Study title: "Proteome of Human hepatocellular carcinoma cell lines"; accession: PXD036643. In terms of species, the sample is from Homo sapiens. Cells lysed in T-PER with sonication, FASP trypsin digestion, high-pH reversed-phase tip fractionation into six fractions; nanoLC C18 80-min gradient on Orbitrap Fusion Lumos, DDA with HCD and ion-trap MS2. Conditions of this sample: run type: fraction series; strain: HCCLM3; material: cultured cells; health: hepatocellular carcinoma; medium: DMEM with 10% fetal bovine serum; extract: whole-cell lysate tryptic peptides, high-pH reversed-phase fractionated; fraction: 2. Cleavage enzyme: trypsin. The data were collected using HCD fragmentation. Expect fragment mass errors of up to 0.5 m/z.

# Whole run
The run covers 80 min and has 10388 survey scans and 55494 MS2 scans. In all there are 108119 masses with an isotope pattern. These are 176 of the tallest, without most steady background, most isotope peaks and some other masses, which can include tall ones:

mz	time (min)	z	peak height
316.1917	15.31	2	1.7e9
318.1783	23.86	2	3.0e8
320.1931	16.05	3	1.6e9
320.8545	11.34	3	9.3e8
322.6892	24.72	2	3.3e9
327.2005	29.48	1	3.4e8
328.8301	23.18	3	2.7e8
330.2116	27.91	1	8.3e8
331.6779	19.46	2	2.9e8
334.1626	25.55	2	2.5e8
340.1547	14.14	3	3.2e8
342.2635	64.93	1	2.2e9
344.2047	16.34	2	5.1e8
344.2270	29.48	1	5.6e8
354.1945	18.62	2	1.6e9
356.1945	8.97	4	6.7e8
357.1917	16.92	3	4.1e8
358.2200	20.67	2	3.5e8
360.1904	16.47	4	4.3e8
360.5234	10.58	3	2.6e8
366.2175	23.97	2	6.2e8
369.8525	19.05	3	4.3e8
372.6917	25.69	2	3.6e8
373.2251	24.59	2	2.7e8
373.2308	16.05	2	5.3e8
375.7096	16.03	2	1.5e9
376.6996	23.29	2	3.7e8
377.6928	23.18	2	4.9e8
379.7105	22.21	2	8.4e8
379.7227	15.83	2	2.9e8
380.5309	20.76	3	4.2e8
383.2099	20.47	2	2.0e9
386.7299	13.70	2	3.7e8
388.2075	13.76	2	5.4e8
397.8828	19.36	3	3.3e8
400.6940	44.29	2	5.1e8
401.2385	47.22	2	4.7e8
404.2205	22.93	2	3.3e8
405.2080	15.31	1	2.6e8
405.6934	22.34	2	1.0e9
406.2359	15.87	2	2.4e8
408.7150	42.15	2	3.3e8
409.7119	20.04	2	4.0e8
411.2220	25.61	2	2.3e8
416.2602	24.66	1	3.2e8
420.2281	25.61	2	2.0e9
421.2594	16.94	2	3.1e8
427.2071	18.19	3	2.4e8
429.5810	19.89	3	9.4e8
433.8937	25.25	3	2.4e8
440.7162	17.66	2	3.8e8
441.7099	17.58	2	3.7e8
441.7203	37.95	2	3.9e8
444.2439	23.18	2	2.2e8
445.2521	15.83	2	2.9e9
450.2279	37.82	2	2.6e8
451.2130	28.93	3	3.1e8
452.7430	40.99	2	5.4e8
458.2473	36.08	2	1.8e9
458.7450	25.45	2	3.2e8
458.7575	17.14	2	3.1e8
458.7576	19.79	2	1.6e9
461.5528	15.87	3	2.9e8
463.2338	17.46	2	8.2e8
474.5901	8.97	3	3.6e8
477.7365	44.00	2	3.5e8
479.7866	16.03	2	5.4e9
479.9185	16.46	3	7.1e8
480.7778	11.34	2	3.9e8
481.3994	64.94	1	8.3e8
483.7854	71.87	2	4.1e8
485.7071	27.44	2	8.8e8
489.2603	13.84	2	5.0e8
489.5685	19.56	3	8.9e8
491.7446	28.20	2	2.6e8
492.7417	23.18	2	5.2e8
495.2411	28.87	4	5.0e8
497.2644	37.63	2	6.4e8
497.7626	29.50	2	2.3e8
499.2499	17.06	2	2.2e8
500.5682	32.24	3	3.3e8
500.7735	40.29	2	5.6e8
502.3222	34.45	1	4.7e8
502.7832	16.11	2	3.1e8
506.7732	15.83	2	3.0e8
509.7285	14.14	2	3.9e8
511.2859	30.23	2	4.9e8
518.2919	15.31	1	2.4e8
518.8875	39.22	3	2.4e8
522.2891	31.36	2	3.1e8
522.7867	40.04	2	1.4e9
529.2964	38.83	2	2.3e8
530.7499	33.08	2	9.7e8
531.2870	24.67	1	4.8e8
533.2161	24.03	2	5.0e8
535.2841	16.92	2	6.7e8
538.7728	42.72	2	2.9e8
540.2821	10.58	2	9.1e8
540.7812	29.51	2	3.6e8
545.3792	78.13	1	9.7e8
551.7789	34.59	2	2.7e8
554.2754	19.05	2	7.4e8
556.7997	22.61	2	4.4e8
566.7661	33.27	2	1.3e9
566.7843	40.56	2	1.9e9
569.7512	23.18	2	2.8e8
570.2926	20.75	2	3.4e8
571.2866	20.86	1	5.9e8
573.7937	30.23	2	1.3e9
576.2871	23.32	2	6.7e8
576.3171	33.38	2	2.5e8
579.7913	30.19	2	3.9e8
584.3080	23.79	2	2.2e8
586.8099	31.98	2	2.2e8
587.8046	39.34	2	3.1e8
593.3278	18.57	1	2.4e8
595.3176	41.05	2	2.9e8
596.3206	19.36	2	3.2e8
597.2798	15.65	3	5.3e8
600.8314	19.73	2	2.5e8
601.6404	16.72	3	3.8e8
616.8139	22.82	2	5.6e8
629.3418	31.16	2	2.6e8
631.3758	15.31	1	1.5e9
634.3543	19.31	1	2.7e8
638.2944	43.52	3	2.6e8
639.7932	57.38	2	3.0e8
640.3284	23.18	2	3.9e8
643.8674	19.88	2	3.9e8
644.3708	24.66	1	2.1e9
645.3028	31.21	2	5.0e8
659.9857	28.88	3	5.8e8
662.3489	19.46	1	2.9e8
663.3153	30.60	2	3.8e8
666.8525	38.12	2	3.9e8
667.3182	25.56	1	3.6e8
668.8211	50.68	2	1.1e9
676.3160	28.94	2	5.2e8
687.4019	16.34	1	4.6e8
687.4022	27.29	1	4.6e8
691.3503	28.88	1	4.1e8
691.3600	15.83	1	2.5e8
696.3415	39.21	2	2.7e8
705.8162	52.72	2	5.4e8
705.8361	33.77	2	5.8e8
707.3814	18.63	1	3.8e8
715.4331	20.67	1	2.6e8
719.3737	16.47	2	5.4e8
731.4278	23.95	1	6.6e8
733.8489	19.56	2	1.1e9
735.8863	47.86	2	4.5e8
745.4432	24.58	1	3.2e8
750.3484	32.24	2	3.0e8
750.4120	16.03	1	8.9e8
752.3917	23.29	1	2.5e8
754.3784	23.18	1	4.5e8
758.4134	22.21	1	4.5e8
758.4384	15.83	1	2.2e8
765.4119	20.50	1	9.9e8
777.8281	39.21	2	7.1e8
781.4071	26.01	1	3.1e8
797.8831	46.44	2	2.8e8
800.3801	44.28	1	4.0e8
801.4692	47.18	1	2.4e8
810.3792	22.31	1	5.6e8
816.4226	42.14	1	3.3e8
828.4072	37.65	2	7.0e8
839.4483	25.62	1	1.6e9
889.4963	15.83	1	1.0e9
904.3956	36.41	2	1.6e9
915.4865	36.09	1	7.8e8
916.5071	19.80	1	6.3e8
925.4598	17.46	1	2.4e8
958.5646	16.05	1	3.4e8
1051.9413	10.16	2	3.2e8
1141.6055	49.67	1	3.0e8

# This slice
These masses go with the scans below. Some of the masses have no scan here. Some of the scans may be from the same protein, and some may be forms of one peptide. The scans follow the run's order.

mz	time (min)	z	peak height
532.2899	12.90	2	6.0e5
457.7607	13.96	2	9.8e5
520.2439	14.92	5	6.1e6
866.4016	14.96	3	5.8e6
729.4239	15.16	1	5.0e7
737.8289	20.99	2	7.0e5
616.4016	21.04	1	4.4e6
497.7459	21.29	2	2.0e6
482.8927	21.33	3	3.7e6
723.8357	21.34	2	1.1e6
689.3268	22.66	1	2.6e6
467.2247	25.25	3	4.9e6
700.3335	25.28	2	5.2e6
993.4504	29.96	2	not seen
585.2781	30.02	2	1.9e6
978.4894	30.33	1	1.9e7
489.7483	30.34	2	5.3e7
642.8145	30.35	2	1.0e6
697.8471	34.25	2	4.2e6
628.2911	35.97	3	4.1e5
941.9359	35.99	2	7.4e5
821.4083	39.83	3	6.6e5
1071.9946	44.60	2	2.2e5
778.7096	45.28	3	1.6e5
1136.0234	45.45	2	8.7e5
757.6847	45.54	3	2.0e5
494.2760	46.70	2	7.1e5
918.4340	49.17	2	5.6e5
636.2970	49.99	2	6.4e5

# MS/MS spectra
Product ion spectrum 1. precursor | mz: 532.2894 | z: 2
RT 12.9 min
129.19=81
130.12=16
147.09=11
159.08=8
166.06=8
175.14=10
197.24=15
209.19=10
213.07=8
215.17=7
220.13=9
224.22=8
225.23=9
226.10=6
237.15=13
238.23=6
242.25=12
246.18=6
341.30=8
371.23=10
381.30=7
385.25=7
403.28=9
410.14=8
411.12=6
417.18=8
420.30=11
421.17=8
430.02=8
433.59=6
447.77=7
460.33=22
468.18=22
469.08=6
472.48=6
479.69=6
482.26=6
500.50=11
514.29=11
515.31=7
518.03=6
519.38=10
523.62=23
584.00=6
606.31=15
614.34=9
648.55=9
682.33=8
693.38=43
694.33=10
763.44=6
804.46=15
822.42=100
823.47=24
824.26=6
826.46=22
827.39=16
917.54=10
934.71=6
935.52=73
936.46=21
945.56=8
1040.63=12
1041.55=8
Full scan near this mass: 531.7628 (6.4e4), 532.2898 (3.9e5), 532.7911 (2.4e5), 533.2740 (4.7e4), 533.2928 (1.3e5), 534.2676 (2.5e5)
Peptide: KLESSVSTGR [almost certain, 99%]
Protein: Peroxisomal membrane protein 11A (PEX11A, O75192)
Interpreted peaks: 175.14: y1, 420.30: y4, 519.38: y5, 606.31: y6, 693.38: y7, 822.42: y8, 935.52: y9, 468.18: y9 2+, 242.25: b2, 371.23: b3, 215.17: y2-NH3, 917.54: y9-H2O, 224.22: b2-H2O, 225.23: b2-NH3, 804.46: y8-H2O or a8, 523.62: prec-H2O 2+, 694.33: y7 13C, 823.47: y8 13C, 936.46: y9 13C

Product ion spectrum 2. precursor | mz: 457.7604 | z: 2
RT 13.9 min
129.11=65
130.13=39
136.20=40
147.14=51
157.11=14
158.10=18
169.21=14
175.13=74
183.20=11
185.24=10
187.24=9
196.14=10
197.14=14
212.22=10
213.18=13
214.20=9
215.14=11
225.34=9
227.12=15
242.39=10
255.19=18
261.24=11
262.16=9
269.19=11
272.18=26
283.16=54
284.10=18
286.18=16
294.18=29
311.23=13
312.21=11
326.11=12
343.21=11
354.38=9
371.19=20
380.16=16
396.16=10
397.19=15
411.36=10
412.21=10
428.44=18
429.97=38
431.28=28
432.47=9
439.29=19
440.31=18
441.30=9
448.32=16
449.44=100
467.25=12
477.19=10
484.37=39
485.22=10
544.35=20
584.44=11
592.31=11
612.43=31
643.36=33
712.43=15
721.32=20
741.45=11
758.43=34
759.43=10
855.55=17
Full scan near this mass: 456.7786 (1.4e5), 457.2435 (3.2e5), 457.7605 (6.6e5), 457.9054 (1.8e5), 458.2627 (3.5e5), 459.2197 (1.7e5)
Peptide: RDVLQQR [almost certain, 99%]
Protein: Heat shock protein 75 kDa, mitochondrial (TRAP1, Q12931)
Interpreted peaks: 175.13: y1, 431.28: y3, 544.35: y4, 643.36: y5, 758.43: y6, 272.18: b2, 371.19: b3, 484.37: b4, 612.43: b5, 157.11: y1-H2O, 158.10: y1-NH3, 286.18: y2-NH3, 741.45: y6-NH3, 255.19: b2-NH3, 467.25: b4-NH3, 129.11: a1, 343.21: a3, 432.47: y3 13C, 485.22: b4 13C, 759.43: y6 13C

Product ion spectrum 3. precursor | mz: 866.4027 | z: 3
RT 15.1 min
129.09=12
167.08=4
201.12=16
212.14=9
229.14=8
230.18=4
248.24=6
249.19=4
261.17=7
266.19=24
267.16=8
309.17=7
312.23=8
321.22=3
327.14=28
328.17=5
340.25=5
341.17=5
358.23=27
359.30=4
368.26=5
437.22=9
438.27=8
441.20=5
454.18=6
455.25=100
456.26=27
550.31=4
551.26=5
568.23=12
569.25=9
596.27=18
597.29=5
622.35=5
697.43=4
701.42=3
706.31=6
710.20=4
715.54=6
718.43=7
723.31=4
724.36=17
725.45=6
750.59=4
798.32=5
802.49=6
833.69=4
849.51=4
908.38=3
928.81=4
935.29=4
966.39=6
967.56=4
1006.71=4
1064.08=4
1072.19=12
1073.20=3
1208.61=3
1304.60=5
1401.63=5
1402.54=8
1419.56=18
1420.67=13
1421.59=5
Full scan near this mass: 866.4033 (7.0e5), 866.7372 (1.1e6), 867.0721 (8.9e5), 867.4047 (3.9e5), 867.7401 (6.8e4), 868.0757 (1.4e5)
Peptide: DLTEHKPSVSNHTQDHSNDPPNK [highly likely, 90%]
Protein: Cell adhesion molecule CEACAM1 (CEACAM1, P13688)
Interpreted peaks: 261.17: y2, 358.23: y3, 455.25: y4, 229.14: b2, 596.27: b5, 724.36: b6, 1208.61: b11, 1072.19: b19 2+, 129.09: y1-H2O, 340.25: y3-H2O, 341.17: y3-NH3, 437.22: y4-H2O, 212.14: b2-NH3, 312.23: b3-H2O, 441.20: b4-H2O, 706.31: b6-H2O, 201.12: a2, 568.23: a5, 359.30: y3 13C, 456.26: y4 13C, 597.29: b5 13C, 725.45: b6 13C

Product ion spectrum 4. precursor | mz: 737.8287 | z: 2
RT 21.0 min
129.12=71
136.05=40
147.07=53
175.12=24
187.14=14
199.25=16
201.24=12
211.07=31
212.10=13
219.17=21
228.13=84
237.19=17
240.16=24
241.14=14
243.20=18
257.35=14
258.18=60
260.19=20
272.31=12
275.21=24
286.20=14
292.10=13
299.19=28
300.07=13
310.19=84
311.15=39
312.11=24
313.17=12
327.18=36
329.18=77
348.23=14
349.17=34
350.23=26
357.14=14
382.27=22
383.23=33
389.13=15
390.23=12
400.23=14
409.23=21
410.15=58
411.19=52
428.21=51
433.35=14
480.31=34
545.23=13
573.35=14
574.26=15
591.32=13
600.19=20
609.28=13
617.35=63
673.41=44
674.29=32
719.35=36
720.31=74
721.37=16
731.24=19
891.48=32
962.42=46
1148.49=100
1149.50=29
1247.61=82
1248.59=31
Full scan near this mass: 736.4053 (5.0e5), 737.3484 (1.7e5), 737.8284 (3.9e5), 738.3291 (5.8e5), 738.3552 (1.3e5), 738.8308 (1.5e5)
Peptide: VQVGEAC(cam)NPNAC(cam)R [almost certain, 99%]
Protein: Filamin-B (FLNB, O75369)
Interpreted peaks: 175.12: y1, 617.35: y5, 731.24: y6, 891.48: y7, 962.42: y8, 1148.49: y10, 1247.61: y11, 228.13: b2, 327.18: b3, 389.13: y3-NH3, 600.19: y5-NH3, 211.07: b2-NH3, 310.19: b3-NH3, 299.19: a3, 1149.50: y10 13C, 1248.59: y11 13C

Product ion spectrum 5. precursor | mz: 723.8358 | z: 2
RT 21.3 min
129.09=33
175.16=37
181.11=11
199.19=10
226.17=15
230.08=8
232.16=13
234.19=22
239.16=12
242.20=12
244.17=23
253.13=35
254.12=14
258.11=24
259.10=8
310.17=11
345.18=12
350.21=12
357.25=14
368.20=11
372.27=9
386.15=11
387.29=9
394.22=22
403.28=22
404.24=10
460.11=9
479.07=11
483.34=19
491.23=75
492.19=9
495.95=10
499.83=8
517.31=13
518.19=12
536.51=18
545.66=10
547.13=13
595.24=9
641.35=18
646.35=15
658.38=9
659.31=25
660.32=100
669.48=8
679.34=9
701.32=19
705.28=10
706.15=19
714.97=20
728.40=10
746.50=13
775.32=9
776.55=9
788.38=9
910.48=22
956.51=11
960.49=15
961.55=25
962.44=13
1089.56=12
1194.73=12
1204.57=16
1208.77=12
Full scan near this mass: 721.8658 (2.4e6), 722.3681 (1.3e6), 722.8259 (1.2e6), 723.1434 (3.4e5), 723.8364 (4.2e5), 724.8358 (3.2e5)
Peptide: HDDKYSPLPC(cam)SK [almost certain, 99%]
Protein: Phospholipase A and acyltransferase 3 (PLAAT3, P53816)
Interpreted peaks: 234.19: y2, 394.22: y3, 491.23: y4, 701.32: y6, 788.38: y7, 1194.73: y10, 253.13: b2, 368.20: b3, 659.31: b5, 956.51: b8, 129.09: y1-H2O, 350.21: b3-H2O, 641.35: b5-H2O, 728.40: b6-H2O, 714.97: prec-H2O 2+, 492.19: y4 13C

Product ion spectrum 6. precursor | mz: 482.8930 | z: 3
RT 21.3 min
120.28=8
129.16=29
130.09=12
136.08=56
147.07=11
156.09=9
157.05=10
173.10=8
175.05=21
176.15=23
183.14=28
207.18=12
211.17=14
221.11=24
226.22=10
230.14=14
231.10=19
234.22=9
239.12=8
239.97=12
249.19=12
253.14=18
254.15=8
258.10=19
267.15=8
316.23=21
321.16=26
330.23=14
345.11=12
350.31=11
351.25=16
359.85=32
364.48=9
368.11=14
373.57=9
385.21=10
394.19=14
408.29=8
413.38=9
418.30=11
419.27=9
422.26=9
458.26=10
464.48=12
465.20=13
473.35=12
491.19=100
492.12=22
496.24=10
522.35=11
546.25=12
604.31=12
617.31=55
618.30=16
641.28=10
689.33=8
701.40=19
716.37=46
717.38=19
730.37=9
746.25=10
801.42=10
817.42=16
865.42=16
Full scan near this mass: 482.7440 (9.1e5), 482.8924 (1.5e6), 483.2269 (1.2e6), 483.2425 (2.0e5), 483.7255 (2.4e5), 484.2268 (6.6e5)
The same neutral mass as scan 5, in a different charge state and at about the same time. Shared peaks include that scan's b2, b3, y2, y3, y4 and y6.
Peptide: HDDKYSPLPC(cam)SK [almost certain, 99%]
Protein: Phospholipase A and acyltransferase 3 (PLAAT3, P53816)
Interpreted peaks: 147.07: y1, 234.22: y2, 394.19: y3, 491.19: y4, 604.31: y5, 701.40: y6, 351.25: y6 2+, 253.14: b2, 368.11: b3, 496.24: b4, 330.23: b5 2+, 746.25: b6, 422.26: b7 2+, 129.16: y1-H2O, 641.28: b5-H2O, 136.08: imm(Y), 492.12: y4 13C

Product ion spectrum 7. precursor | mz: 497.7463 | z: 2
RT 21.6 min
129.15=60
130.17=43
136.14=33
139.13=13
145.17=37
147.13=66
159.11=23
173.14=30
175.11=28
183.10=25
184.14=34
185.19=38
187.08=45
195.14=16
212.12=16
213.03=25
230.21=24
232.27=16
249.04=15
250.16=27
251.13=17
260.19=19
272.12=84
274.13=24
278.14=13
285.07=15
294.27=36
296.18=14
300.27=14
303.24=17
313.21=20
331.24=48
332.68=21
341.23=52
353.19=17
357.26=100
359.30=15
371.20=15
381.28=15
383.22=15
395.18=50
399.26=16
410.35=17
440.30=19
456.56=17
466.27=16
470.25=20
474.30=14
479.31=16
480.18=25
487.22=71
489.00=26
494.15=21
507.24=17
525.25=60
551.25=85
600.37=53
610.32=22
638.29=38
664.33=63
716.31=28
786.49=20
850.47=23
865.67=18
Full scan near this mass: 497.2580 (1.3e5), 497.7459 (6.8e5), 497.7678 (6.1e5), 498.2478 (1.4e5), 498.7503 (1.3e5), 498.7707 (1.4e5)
Peptide: GSGELGVTM(ox)K [almost certain, 99%]
Protein: Filamin-B (FLNB, O75369)
Interpreted peaks: 147.13: y1, 294.27: y2, 395.18: y3, 494.15: y4, 551.25: y5, 664.33: y6, 332.68: y6 2+, 850.47: y8, 145.17: b2, 331.24: b4, 600.37: b7, 129.15: y1-H2O, 184.14: b3-H2O, 313.21: b4-H2O, 303.24: a4, 489.00: prec-H2O 2+

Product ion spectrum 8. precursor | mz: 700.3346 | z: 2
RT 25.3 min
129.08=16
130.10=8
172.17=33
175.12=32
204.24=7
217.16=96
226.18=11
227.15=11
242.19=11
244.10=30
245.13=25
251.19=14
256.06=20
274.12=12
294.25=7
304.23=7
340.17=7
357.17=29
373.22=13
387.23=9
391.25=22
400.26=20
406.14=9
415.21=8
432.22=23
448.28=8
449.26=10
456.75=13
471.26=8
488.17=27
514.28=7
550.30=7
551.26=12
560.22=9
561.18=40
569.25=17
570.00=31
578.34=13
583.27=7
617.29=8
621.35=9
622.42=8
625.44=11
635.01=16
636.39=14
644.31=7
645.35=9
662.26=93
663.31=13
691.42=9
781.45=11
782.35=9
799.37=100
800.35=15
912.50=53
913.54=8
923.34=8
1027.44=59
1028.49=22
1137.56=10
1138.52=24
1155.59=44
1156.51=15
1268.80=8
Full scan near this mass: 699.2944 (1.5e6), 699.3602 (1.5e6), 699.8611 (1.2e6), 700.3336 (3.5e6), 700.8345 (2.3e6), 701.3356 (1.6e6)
Peptide: MLQDLHTEQER [almost certain, 99%]
Protein: Protein Shroom1 (SHROOM1, Q2M3G4)
Interpreted peaks: 175.12: y1, 304.23: y2, 432.22: y3, 561.18: y4, 662.26: y5, 799.37: y6, 400.26: y6 2+, 912.50: y7, 456.75: y7 2+, 1027.44: y8, 514.28: y8 2+, 1155.59: y9, 578.34: y9 2+, 635.01: y10 2+, 245.13: b2, 373.22: b3, 488.17: b4, 415.21: y3-NH3, 644.31: y5-H2O, 645.35: y5-NH3, 781.45: y6-H2O, 1137.56: y9-H2O, 1138.52: y9-NH3, 227.15: b2-H2O, 471.26: b4-NH3, 583.27: b5-H2O, 217.16: a2, 691.42: prec-H2O 2+, 663.31: y5 13C, 800.35: y6 13C, 913.54: y7 13C, 1028.49: y8 13C, 1156.51: y9 13C

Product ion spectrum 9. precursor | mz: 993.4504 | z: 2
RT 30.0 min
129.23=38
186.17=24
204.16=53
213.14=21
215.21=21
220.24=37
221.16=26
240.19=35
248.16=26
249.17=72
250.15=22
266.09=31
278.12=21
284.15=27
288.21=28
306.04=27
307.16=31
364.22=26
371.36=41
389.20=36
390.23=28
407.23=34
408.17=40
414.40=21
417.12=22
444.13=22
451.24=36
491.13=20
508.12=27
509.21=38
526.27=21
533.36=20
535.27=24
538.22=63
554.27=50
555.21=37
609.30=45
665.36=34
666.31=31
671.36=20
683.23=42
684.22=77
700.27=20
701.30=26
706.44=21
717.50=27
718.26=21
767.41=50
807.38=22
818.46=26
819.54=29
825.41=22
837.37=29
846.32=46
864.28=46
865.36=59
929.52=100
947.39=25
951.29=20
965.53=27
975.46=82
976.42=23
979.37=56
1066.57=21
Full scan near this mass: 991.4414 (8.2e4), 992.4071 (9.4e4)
Peptide: KELAGGDFTSPDASASSC(cam)GK as its M+1 isotope [almost certain, 99%]
Protein: Neurabin-1 (PPP1R9A, Q9ULJ8)
Interpreted peaks: 204.16: y2, 364.22: y3, 451.24: y4, 538.22: y5, 609.30: y6, 767.41: y8, 979.37: y10, 1066.57: y11, 371.36: b3, 671.36: b7, 818.46: b8, 129.23: y1-H2O, 186.17: y2-H2O, 706.44: y14-H2O 2+, 240.19: b2-H2O, 414.40: a4

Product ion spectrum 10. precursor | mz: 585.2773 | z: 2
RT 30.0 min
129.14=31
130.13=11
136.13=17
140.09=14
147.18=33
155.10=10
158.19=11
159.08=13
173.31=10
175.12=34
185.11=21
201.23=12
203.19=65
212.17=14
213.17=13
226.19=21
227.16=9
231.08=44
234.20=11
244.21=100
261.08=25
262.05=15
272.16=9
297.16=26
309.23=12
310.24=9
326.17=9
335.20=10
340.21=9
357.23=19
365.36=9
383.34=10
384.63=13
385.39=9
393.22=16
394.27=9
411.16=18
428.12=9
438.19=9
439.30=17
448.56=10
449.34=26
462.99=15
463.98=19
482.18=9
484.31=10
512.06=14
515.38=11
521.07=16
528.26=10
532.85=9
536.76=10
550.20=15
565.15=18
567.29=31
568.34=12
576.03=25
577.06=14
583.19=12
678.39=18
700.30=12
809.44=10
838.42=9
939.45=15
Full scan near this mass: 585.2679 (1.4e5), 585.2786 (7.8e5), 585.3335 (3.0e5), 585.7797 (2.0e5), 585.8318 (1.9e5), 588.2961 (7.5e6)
Peptide: TETC(cam)YSAIPK [almost certain, 99%]
Protein: Filamin-B (FLNB, O75369)
Interpreted peaks: 147.18: y1, 244.21: y2, 357.23: y3, 515.38: y5, 678.39: y6, 838.42: y7, 939.45: y8, 231.08: b2, 129.14: y1-H2O, 226.19: y2-H2O, 203.19: a2, 136.13: imm(Y)

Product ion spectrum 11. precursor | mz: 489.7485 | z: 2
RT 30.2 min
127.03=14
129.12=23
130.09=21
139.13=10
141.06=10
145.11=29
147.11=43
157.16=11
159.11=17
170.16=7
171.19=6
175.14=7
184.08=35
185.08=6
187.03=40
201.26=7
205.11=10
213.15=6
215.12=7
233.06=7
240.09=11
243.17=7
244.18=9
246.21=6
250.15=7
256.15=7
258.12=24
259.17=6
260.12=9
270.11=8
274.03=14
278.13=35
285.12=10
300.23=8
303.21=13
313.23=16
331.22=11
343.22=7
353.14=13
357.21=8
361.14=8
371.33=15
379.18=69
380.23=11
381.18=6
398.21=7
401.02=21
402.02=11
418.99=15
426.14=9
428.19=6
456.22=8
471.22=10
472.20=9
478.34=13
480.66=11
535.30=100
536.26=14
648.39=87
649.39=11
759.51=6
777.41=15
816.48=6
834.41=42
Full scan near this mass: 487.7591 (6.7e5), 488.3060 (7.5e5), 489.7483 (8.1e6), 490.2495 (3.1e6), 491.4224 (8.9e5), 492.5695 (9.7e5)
Against scan 7, the neutral mass is about 16.00 Da lighter. Shared peaks include that scan's b2, b4 and y1. Shifted by that mass: that scan's y2 to 278.13, y3 to 379.18, y4 to 478.34, y5 to 535.30, y6 to 648.39.
Peptide: GSGELGVTMK [almost certain, 99%]
Protein: Filamin-B (FLNB, O75369)
Interpreted peaks: 147.11: y1, 278.13: y2, 379.18: y3, 478.34: y4, 535.30: y5, 648.39: y6, 777.41: y7, 834.41: y8, 145.11: b2, 331.22: b4, 129.12: y1-H2O, 260.12: y2-H2O, 361.14: y3-H2O, 759.51: y7-H2O, 816.48: y8-H2O, 127.03: b2-H2O, 184.08: b3-H2O, 426.14: b5-H2O, 303.21: a4, 480.66: prec-H2O 2+, 380.23: y3 13C, 536.26: y5 13C, 649.39: y6 13C

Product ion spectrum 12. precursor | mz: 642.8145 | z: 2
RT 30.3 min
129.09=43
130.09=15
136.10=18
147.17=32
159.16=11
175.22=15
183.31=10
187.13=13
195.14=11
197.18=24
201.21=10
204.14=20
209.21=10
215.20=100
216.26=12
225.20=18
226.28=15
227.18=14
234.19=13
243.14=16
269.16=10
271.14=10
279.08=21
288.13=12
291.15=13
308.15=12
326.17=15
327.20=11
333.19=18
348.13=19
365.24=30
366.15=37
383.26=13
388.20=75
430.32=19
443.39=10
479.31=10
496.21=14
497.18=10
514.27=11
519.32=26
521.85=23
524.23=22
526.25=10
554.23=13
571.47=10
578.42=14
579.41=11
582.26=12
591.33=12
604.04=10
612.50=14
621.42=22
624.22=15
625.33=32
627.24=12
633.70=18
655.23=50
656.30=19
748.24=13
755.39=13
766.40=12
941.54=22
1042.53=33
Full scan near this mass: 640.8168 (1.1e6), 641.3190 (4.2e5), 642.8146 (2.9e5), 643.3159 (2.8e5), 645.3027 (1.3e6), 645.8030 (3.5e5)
Peptide: EITGEVHMPSGK [almost certain, 99%]
Protein: Filamin-B (FLNB, O75369)
Interpreted peaks: 147.17: y1, 204.14: y2, 291.15: y3, 388.20: y4, 519.32: y5, 656.30: y6, 755.39: y7, 941.54: y9, 1042.53: y10, 521.85: y10 2+, 578.42: y11 2+, 243.14: b2, 766.40: b7, 129.09: y1-H2O, 187.13: y2-NH3, 225.20: b2-H2O, 326.17: b3-H2O, 383.26: b4-H2O, 215.20: a2, 633.70: prec-H2O 2+

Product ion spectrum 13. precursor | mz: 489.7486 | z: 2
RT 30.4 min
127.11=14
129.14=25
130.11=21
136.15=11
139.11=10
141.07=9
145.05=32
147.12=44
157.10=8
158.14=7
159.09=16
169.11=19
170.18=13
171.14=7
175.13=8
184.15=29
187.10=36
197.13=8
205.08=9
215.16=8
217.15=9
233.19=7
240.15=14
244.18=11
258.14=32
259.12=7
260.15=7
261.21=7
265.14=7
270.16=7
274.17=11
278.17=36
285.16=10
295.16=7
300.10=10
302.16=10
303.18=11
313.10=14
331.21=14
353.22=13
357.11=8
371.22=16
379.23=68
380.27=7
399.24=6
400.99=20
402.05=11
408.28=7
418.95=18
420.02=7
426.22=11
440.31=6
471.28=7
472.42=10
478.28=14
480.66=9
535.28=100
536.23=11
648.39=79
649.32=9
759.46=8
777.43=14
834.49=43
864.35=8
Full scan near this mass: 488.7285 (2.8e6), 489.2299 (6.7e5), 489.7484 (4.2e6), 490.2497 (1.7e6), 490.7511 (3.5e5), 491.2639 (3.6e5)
The same precursor as scan 11 and at about the same time. The peaks in common include scan 11's y1, y2, y3, y4, y5, y6, y7 and y8.
Peptide: GSGELGVTMK [almost certain, 99%]
Protein: Filamin-B (FLNB, O75369)
Interpreted peaks: 147.12: y1, 278.17: y2, 379.23: y3, 478.28: y4, 535.28: y5, 648.39: y6, 777.43: y7, 834.49: y8, 145.05: b2, 331.21: b4, 129.14: y1-H2O, 260.15: y2-H2O, 759.46: y7-H2O, 127.11: b2-H2O, 184.15: b3-H2O, 313.10: b4-H2O, 426.22: b5-H2O, 303.18: a4, 480.66: prec-H2O 2+, 380.27: y3 13C, 536.23: y5 13C, 649.32: y6 13C

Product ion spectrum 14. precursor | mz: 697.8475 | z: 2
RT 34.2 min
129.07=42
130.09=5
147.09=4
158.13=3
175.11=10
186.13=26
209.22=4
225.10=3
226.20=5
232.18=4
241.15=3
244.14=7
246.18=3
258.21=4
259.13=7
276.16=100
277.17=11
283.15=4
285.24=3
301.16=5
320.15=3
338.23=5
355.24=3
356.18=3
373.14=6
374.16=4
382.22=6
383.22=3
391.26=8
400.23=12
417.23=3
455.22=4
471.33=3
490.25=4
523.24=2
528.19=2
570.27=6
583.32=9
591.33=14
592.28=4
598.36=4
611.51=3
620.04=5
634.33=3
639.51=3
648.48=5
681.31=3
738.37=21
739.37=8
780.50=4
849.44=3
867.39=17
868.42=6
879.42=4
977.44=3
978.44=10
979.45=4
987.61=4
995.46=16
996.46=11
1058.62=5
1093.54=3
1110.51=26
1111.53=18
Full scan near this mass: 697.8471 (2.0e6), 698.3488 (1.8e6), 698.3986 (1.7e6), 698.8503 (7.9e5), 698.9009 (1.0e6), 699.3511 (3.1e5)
Peptide: VGKDQEFTVDTR [almost certain, 99%]
Protein: Filamin-B (FLNB, O75369)
Interpreted peaks: 175.11: y1, 276.16: y2, 391.26: y3, 490.25: y4, 591.33: y5, 738.37: y6, 867.39: y7, 995.46: y8, 1110.51: y9, 285.24: b3, 400.23: b4, 528.19: b5, 158.13: y1-NH3, 258.21: y2-H2O, 259.13: y2-NH3, 373.14: y3-H2O, 849.44: y7-H2O, 977.44: y8-H2O, 978.44: y8-NH3, 1093.54: y9-NH3, 382.22: b4-H2O, 129.07: a2, 592.28: y5 13C, 739.37: y6 13C, 868.42: y7 13C, 979.45: y8-NH3 13C, 996.46: y8 13C, 1111.53: y9 13C

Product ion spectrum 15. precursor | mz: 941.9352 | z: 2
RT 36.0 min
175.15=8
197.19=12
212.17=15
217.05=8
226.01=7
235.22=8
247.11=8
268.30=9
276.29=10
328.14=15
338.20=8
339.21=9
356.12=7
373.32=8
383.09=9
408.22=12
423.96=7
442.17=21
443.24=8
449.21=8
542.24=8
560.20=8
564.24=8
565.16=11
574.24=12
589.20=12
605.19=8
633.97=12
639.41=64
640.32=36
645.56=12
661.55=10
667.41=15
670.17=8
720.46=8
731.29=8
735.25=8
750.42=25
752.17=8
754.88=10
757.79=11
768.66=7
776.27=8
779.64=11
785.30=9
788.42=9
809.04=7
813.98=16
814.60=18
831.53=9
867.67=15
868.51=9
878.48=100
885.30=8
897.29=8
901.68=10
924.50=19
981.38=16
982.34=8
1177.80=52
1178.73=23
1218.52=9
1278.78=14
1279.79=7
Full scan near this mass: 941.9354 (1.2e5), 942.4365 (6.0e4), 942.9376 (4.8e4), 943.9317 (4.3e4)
Peptide: NPDDYTPVNIDGAHAQR [almost certain, 99%]
Protein: Deubiquitinating protein VCPIP1 (VCPIP1, Q96JH7)
Interpreted peaks: 175.15: y1, 639.41: y6, 867.67: y8, 981.38: y9, 1177.80: y11, 1278.78: y12, 212.17: b2, 442.17: b4, 605.19: b5, 356.12: y3-H2O, 564.24: y5-H2O, 785.30: b7-H2O, 443.24: b4 13C, 640.32: y6 13C, 868.51: y8 13C, 982.34: y9 13C, 1178.73: y11 13C, 1279.79: y12 13C

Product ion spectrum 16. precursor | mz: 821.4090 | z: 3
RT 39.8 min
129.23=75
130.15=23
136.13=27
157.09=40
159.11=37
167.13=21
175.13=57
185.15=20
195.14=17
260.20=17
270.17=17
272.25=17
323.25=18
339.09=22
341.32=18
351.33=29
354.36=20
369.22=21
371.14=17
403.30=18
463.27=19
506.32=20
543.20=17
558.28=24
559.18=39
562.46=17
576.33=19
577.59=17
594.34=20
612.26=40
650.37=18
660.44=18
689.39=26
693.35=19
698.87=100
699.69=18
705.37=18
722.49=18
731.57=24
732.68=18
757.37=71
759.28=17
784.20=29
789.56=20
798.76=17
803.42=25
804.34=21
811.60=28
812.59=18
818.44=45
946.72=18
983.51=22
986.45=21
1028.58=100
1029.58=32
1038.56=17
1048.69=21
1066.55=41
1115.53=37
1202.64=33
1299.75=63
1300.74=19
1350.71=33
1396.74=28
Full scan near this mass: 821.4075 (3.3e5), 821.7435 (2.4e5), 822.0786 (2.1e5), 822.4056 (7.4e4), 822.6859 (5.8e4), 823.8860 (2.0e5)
Peptide: KAPAGQEEPGTPPSSPLSAEQLDR [almost certain, 99%]
Protein: Uracil-DNA glycosylase (UNG, P13051)
Interpreted peaks: 175.13: y1, 403.30: y3, 660.44: y5, 818.44: y7, 1028.58: y9, 1115.53: y10, 558.28: y10 2+, 1202.64: y11, 1299.75: y12, 650.37: y12 2+, 1396.74: y13, 698.87: y13 2+, 1066.55: b11, 157.09: y1-H2O, 272.25: y2-H2O, 351.33: b4-NH3, 757.37: b16-H2O 2+, 1038.56: a11, 1029.58: y9 13C, 1300.74: y12 13C

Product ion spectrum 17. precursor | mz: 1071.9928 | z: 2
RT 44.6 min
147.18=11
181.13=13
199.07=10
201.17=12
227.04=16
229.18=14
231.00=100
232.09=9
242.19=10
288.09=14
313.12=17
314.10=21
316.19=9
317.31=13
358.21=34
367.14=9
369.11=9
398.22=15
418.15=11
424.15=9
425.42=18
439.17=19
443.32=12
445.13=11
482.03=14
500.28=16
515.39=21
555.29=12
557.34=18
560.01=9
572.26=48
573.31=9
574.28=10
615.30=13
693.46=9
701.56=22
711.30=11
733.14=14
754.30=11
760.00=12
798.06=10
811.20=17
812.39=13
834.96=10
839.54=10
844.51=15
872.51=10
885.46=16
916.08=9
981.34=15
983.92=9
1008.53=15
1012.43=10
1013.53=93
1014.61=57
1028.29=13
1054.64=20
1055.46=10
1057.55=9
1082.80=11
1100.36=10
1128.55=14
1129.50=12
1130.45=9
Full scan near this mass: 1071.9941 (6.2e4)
Peptide: MPESEGPSSLDPSQEGPTGLK [almost certain, 99%]
Protein: Sequestosome-1 (SQSTM1, Q13501)
Interpreted peaks: 147.18: y1, 317.31: y3, 515.39: y5, 572.26: y6, 701.56: y7, 1013.53: y10, 1128.55: y11, 229.18: b2, 358.21: b3, 445.13: b4, 574.28: b5, 201.17: a2, 573.31: y6 13C, 1014.61: y10 13C, 1129.50: y11 13C

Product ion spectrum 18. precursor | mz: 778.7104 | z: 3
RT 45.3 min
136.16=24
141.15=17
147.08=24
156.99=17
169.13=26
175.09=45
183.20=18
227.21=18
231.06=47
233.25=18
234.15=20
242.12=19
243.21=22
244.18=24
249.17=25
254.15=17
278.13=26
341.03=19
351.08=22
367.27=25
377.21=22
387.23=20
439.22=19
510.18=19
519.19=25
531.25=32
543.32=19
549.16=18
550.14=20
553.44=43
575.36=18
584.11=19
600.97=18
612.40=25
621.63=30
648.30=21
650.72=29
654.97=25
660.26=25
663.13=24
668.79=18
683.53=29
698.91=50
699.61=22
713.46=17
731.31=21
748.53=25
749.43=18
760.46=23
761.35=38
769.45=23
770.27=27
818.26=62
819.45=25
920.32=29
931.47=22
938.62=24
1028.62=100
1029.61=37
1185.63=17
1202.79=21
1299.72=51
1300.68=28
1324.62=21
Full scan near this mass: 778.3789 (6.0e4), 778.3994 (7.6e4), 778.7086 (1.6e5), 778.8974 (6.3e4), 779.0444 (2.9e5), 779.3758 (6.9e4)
Compared with scan 16, the neutral mass is about 128.10 Da lighter. Recurring here: that scan's y1, y5, y7, y9, y11, y12, y12 2+ and y13 2+. Shifted by that mass: scan 16's b11 to 938.62 (b10 here).
Peptide: APAGQEEPGTPPSSPLSAEQLDR [almost certain, 99%]
Protein: Uracil-DNA glycosylase (UNG, P13051)
Interpreted peaks: 175.09: y1, 531.25: y4, 660.26: y5, 731.31: y6, 818.26: y7, 931.47: y8, 1028.62: y9, 1202.79: y11, 1299.72: y12, 650.72: y12 2+, 698.91: y13 2+, 169.13: b2, 938.62: b10, 713.46: y6-H2O, 141.15: a2, 819.45: y7 13C, 1029.61: y9 13C, 1300.68: y12 13C

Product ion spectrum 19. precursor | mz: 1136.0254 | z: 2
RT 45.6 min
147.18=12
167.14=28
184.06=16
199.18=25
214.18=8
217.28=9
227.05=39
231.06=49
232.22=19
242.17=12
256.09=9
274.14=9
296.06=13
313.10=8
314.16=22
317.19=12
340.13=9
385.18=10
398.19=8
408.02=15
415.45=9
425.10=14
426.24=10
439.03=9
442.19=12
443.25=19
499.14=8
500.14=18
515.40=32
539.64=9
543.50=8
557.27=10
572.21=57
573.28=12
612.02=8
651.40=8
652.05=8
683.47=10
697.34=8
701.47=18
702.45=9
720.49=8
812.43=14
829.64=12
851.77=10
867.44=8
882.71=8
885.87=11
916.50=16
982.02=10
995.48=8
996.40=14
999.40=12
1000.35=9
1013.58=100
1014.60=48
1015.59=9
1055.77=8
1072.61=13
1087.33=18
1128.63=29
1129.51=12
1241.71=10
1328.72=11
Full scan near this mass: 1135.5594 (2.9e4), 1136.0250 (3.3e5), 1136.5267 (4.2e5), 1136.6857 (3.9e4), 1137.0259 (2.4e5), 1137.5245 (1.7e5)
Against scan 17, this peptide measures about 128.07 Da heavier. Recurring here: scan 17's y1, y3, y5, y6, y7, y10 and y11. Shifted by that mass: that scan's b4 to 573.28 (b5 here).
Peptide: QMPESEGPSSLDPSQEGPTGLK [almost certain, 99%]
Protein: Sequestosome-1 (SQSTM1, Q13501)
Interpreted peaks: 147.18: y1, 317.19: y3, 515.40: y5, 572.21: y6, 701.47: y7, 829.64: y8, 916.50: y9, 1013.58: y10, 1128.63: y11, 1241.71: y12, 1328.72: y13, 573.28: b5, 683.47: y7-H2O, 812.43: y8-NH3, 995.48: y10-H2O, 242.17: b2-H2O, 340.13: b3-NH3, 1014.60: y10 13C, 1129.51: y11 13C

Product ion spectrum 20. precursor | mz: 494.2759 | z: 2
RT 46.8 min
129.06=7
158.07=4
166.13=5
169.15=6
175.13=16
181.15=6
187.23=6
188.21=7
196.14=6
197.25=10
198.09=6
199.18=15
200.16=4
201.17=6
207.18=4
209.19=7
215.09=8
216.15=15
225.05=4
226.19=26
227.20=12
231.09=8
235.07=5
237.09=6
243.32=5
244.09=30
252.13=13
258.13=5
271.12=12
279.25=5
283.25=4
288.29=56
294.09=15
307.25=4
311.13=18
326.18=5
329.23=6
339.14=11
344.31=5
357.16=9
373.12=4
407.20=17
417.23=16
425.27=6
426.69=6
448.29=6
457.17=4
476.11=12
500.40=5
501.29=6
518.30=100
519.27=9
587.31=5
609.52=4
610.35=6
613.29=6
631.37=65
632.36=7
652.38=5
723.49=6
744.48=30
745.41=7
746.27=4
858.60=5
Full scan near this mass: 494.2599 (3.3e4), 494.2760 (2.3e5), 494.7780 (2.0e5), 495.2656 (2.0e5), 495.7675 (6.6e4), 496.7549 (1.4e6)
Peptide: ENLITEIR [about even, 50%] or ENIITELR [about even, 50%]
Leucine and isoleucine cannot be told apart here.
Protein: HAUS augmin-like complex subunit 6 (HAUS6, Q7Z4H7) (or a close relative)
Interpreted peaks, taking the likeliest candidate: 175.13: y1, 288.29: y2, 417.23: y3, 518.30: y4, 631.37: y5, 744.48: y6, 858.60: y7, 244.09: b2, 357.16: b3, 158.07: y1-NH3, 271.12: y2-NH3, 501.29: y4-NH3, 613.29: y5-H2O, 226.19: b2-H2O, 339.14: b3-H2O, 216.15: a2, 329.23: a3, 519.27: y4 13C, 632.36: y5 13C, 745.41: y6 13C

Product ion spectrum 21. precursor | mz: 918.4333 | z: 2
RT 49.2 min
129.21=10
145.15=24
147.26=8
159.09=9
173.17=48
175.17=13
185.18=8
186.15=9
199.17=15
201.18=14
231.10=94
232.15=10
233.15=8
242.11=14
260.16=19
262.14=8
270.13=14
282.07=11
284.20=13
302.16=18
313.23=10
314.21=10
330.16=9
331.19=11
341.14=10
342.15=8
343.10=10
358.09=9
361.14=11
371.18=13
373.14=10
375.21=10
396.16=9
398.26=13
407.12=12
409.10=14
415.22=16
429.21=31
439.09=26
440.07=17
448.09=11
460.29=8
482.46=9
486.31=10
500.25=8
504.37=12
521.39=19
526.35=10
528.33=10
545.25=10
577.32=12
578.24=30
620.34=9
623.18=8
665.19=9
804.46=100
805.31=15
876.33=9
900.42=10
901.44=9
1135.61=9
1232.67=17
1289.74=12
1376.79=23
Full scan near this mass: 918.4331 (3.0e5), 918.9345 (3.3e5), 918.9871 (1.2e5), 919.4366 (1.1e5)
Peptide: TAESASGPSEDPSVNFLK [almost certain, 99%]
Protein: Sequestosome-1 (SQSTM1, Q13501)
Interpreted peaks: 147.26: y1, 260.16: y2, 521.39: y4, 620.34: y5, 804.46: y7, 1135.61: y10, 1232.67: y11, 1289.74: y12, 1376.79: y13, 173.17: b2, 302.16: b3, 460.29: b5, 129.21: y1-H2O, 504.37: y4-NH3, 284.20: b3-H2O, 371.18: b4-H2O, 145.15: a2, 361.14: a4, 805.31: y7 13C

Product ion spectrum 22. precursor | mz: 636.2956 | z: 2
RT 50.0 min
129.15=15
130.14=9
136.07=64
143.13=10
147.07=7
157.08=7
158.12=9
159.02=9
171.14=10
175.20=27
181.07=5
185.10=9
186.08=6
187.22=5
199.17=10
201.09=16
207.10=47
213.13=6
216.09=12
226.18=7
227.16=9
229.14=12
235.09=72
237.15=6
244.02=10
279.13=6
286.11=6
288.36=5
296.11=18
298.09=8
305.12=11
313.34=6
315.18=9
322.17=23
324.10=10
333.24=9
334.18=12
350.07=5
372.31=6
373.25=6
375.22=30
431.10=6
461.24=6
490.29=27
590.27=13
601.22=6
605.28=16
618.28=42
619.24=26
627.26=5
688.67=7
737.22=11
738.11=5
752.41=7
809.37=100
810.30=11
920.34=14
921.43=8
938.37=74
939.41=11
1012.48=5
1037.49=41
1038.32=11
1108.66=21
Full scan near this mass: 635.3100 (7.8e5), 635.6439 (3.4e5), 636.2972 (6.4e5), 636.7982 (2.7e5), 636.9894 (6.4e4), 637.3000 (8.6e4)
Peptide: YAVEGFN(deam)DSLR [almost certain, 99%]
Protein: Dehydrogenase/reductase SDR family member 9 (DHRS9, Q9BPW9)
Interpreted peaks: 175.20: y1, 288.36: y2, 375.22: y3, 490.29: y4, 605.28: y5, 752.41: y6, 809.37: y7, 938.37: y8, 1037.49: y9, 1108.66: y10, 235.09: b2, 334.18: b3, 157.08: y1-H2O, 158.12: y1-NH3, 920.34: y8-H2O, 207.10: a2, 627.26: prec-H2O 2+, 810.30: y7 13C, 939.41: y8 13C, 1038.32: y9 13C

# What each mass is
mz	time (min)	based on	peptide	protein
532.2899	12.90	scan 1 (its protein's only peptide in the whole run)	KLESSVSTGR	PEX11A (rests on one peptide)
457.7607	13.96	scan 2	RDVLQQR	TRAP1
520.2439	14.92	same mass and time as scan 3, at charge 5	DLTEHKPSVSNHTQDHSNDPPNK	CEACAM1
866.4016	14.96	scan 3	DLTEHKPSVSNHTQDHSNDPPNK	CEACAM1
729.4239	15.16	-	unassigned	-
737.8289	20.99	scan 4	VQVGEAC(cam)NPNAC(cam)R	FLNB
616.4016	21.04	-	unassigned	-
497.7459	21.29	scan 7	GSGELGVTM(ox)K	FLNB
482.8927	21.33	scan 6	HDDKYSPLPC(cam)SK	PLAAT3
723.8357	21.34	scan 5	HDDKYSPLPC(cam)SK	PLAAT3
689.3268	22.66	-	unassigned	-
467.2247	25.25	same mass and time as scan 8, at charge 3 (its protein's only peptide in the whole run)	MLQDLHTEQER	SHROOM1 (rests on one peptide)
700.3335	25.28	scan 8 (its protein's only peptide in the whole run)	MLQDLHTEQER	SHROOM1 (rests on one peptide)
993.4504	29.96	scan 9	KELAGGDFTSPDASASSC(cam)GK as its M+1 isotope	PPP1R9A
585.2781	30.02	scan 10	TETC(cam)YSAIPK	FLNB
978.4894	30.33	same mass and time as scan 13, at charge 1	GSGELGVTMK	FLNB
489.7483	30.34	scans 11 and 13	GSGELGVTMK	FLNB
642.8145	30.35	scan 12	EITGEVHMPSGK	FLNB
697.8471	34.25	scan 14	VGKDQEFTVDTR	FLNB
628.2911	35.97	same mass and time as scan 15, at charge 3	NPDDYTPVNIDGAHAQR	VCPIP1
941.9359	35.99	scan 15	NPDDYTPVNIDGAHAQR	VCPIP1
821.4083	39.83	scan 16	KAPAGQEEPGTPPSSPLSAEQLDR	UNG
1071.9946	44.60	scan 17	MPESEGPSSLDPSQEGPTGLK	SQSTM1
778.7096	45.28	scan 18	APAGQEEPGTPPSSPLSAEQLDR	UNG
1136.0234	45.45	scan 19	QMPESEGPSSLDPSQEGPTGLK	SQSTM1
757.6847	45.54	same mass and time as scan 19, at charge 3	QMPESEGPSSLDPSQEGPTGLK	SQSTM1
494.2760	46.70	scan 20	ENLITEIR (I or L uncertain)	HAUS6 (or a close relative)
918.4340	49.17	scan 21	TAESASGPSEDPSVNFLK	SQSTM1
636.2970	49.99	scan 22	YAVEGFN(deam)DSLR	DHRS9

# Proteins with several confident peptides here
- Scans 4, 7, 10, 11, 12, 13 and 14: 5 peptides of Filamin-B (FLNB, O75369). These scans cover residues 444-456, 483-492, 958-969, 1759-1770 and 2498-2507 of its 2602 residues.
- Scans 16 and 18: 2 peptides of Uracil-DNA glycosylase (UNG, P13051). These scans cover residues 50-73 of its 313 residues.
- Scans 17, 19 and 21: 3 peptides of Sequestosome-1 (SQSTM1, Q13501). These scans cover residues 221-238 and 357-378 of its 440 residues.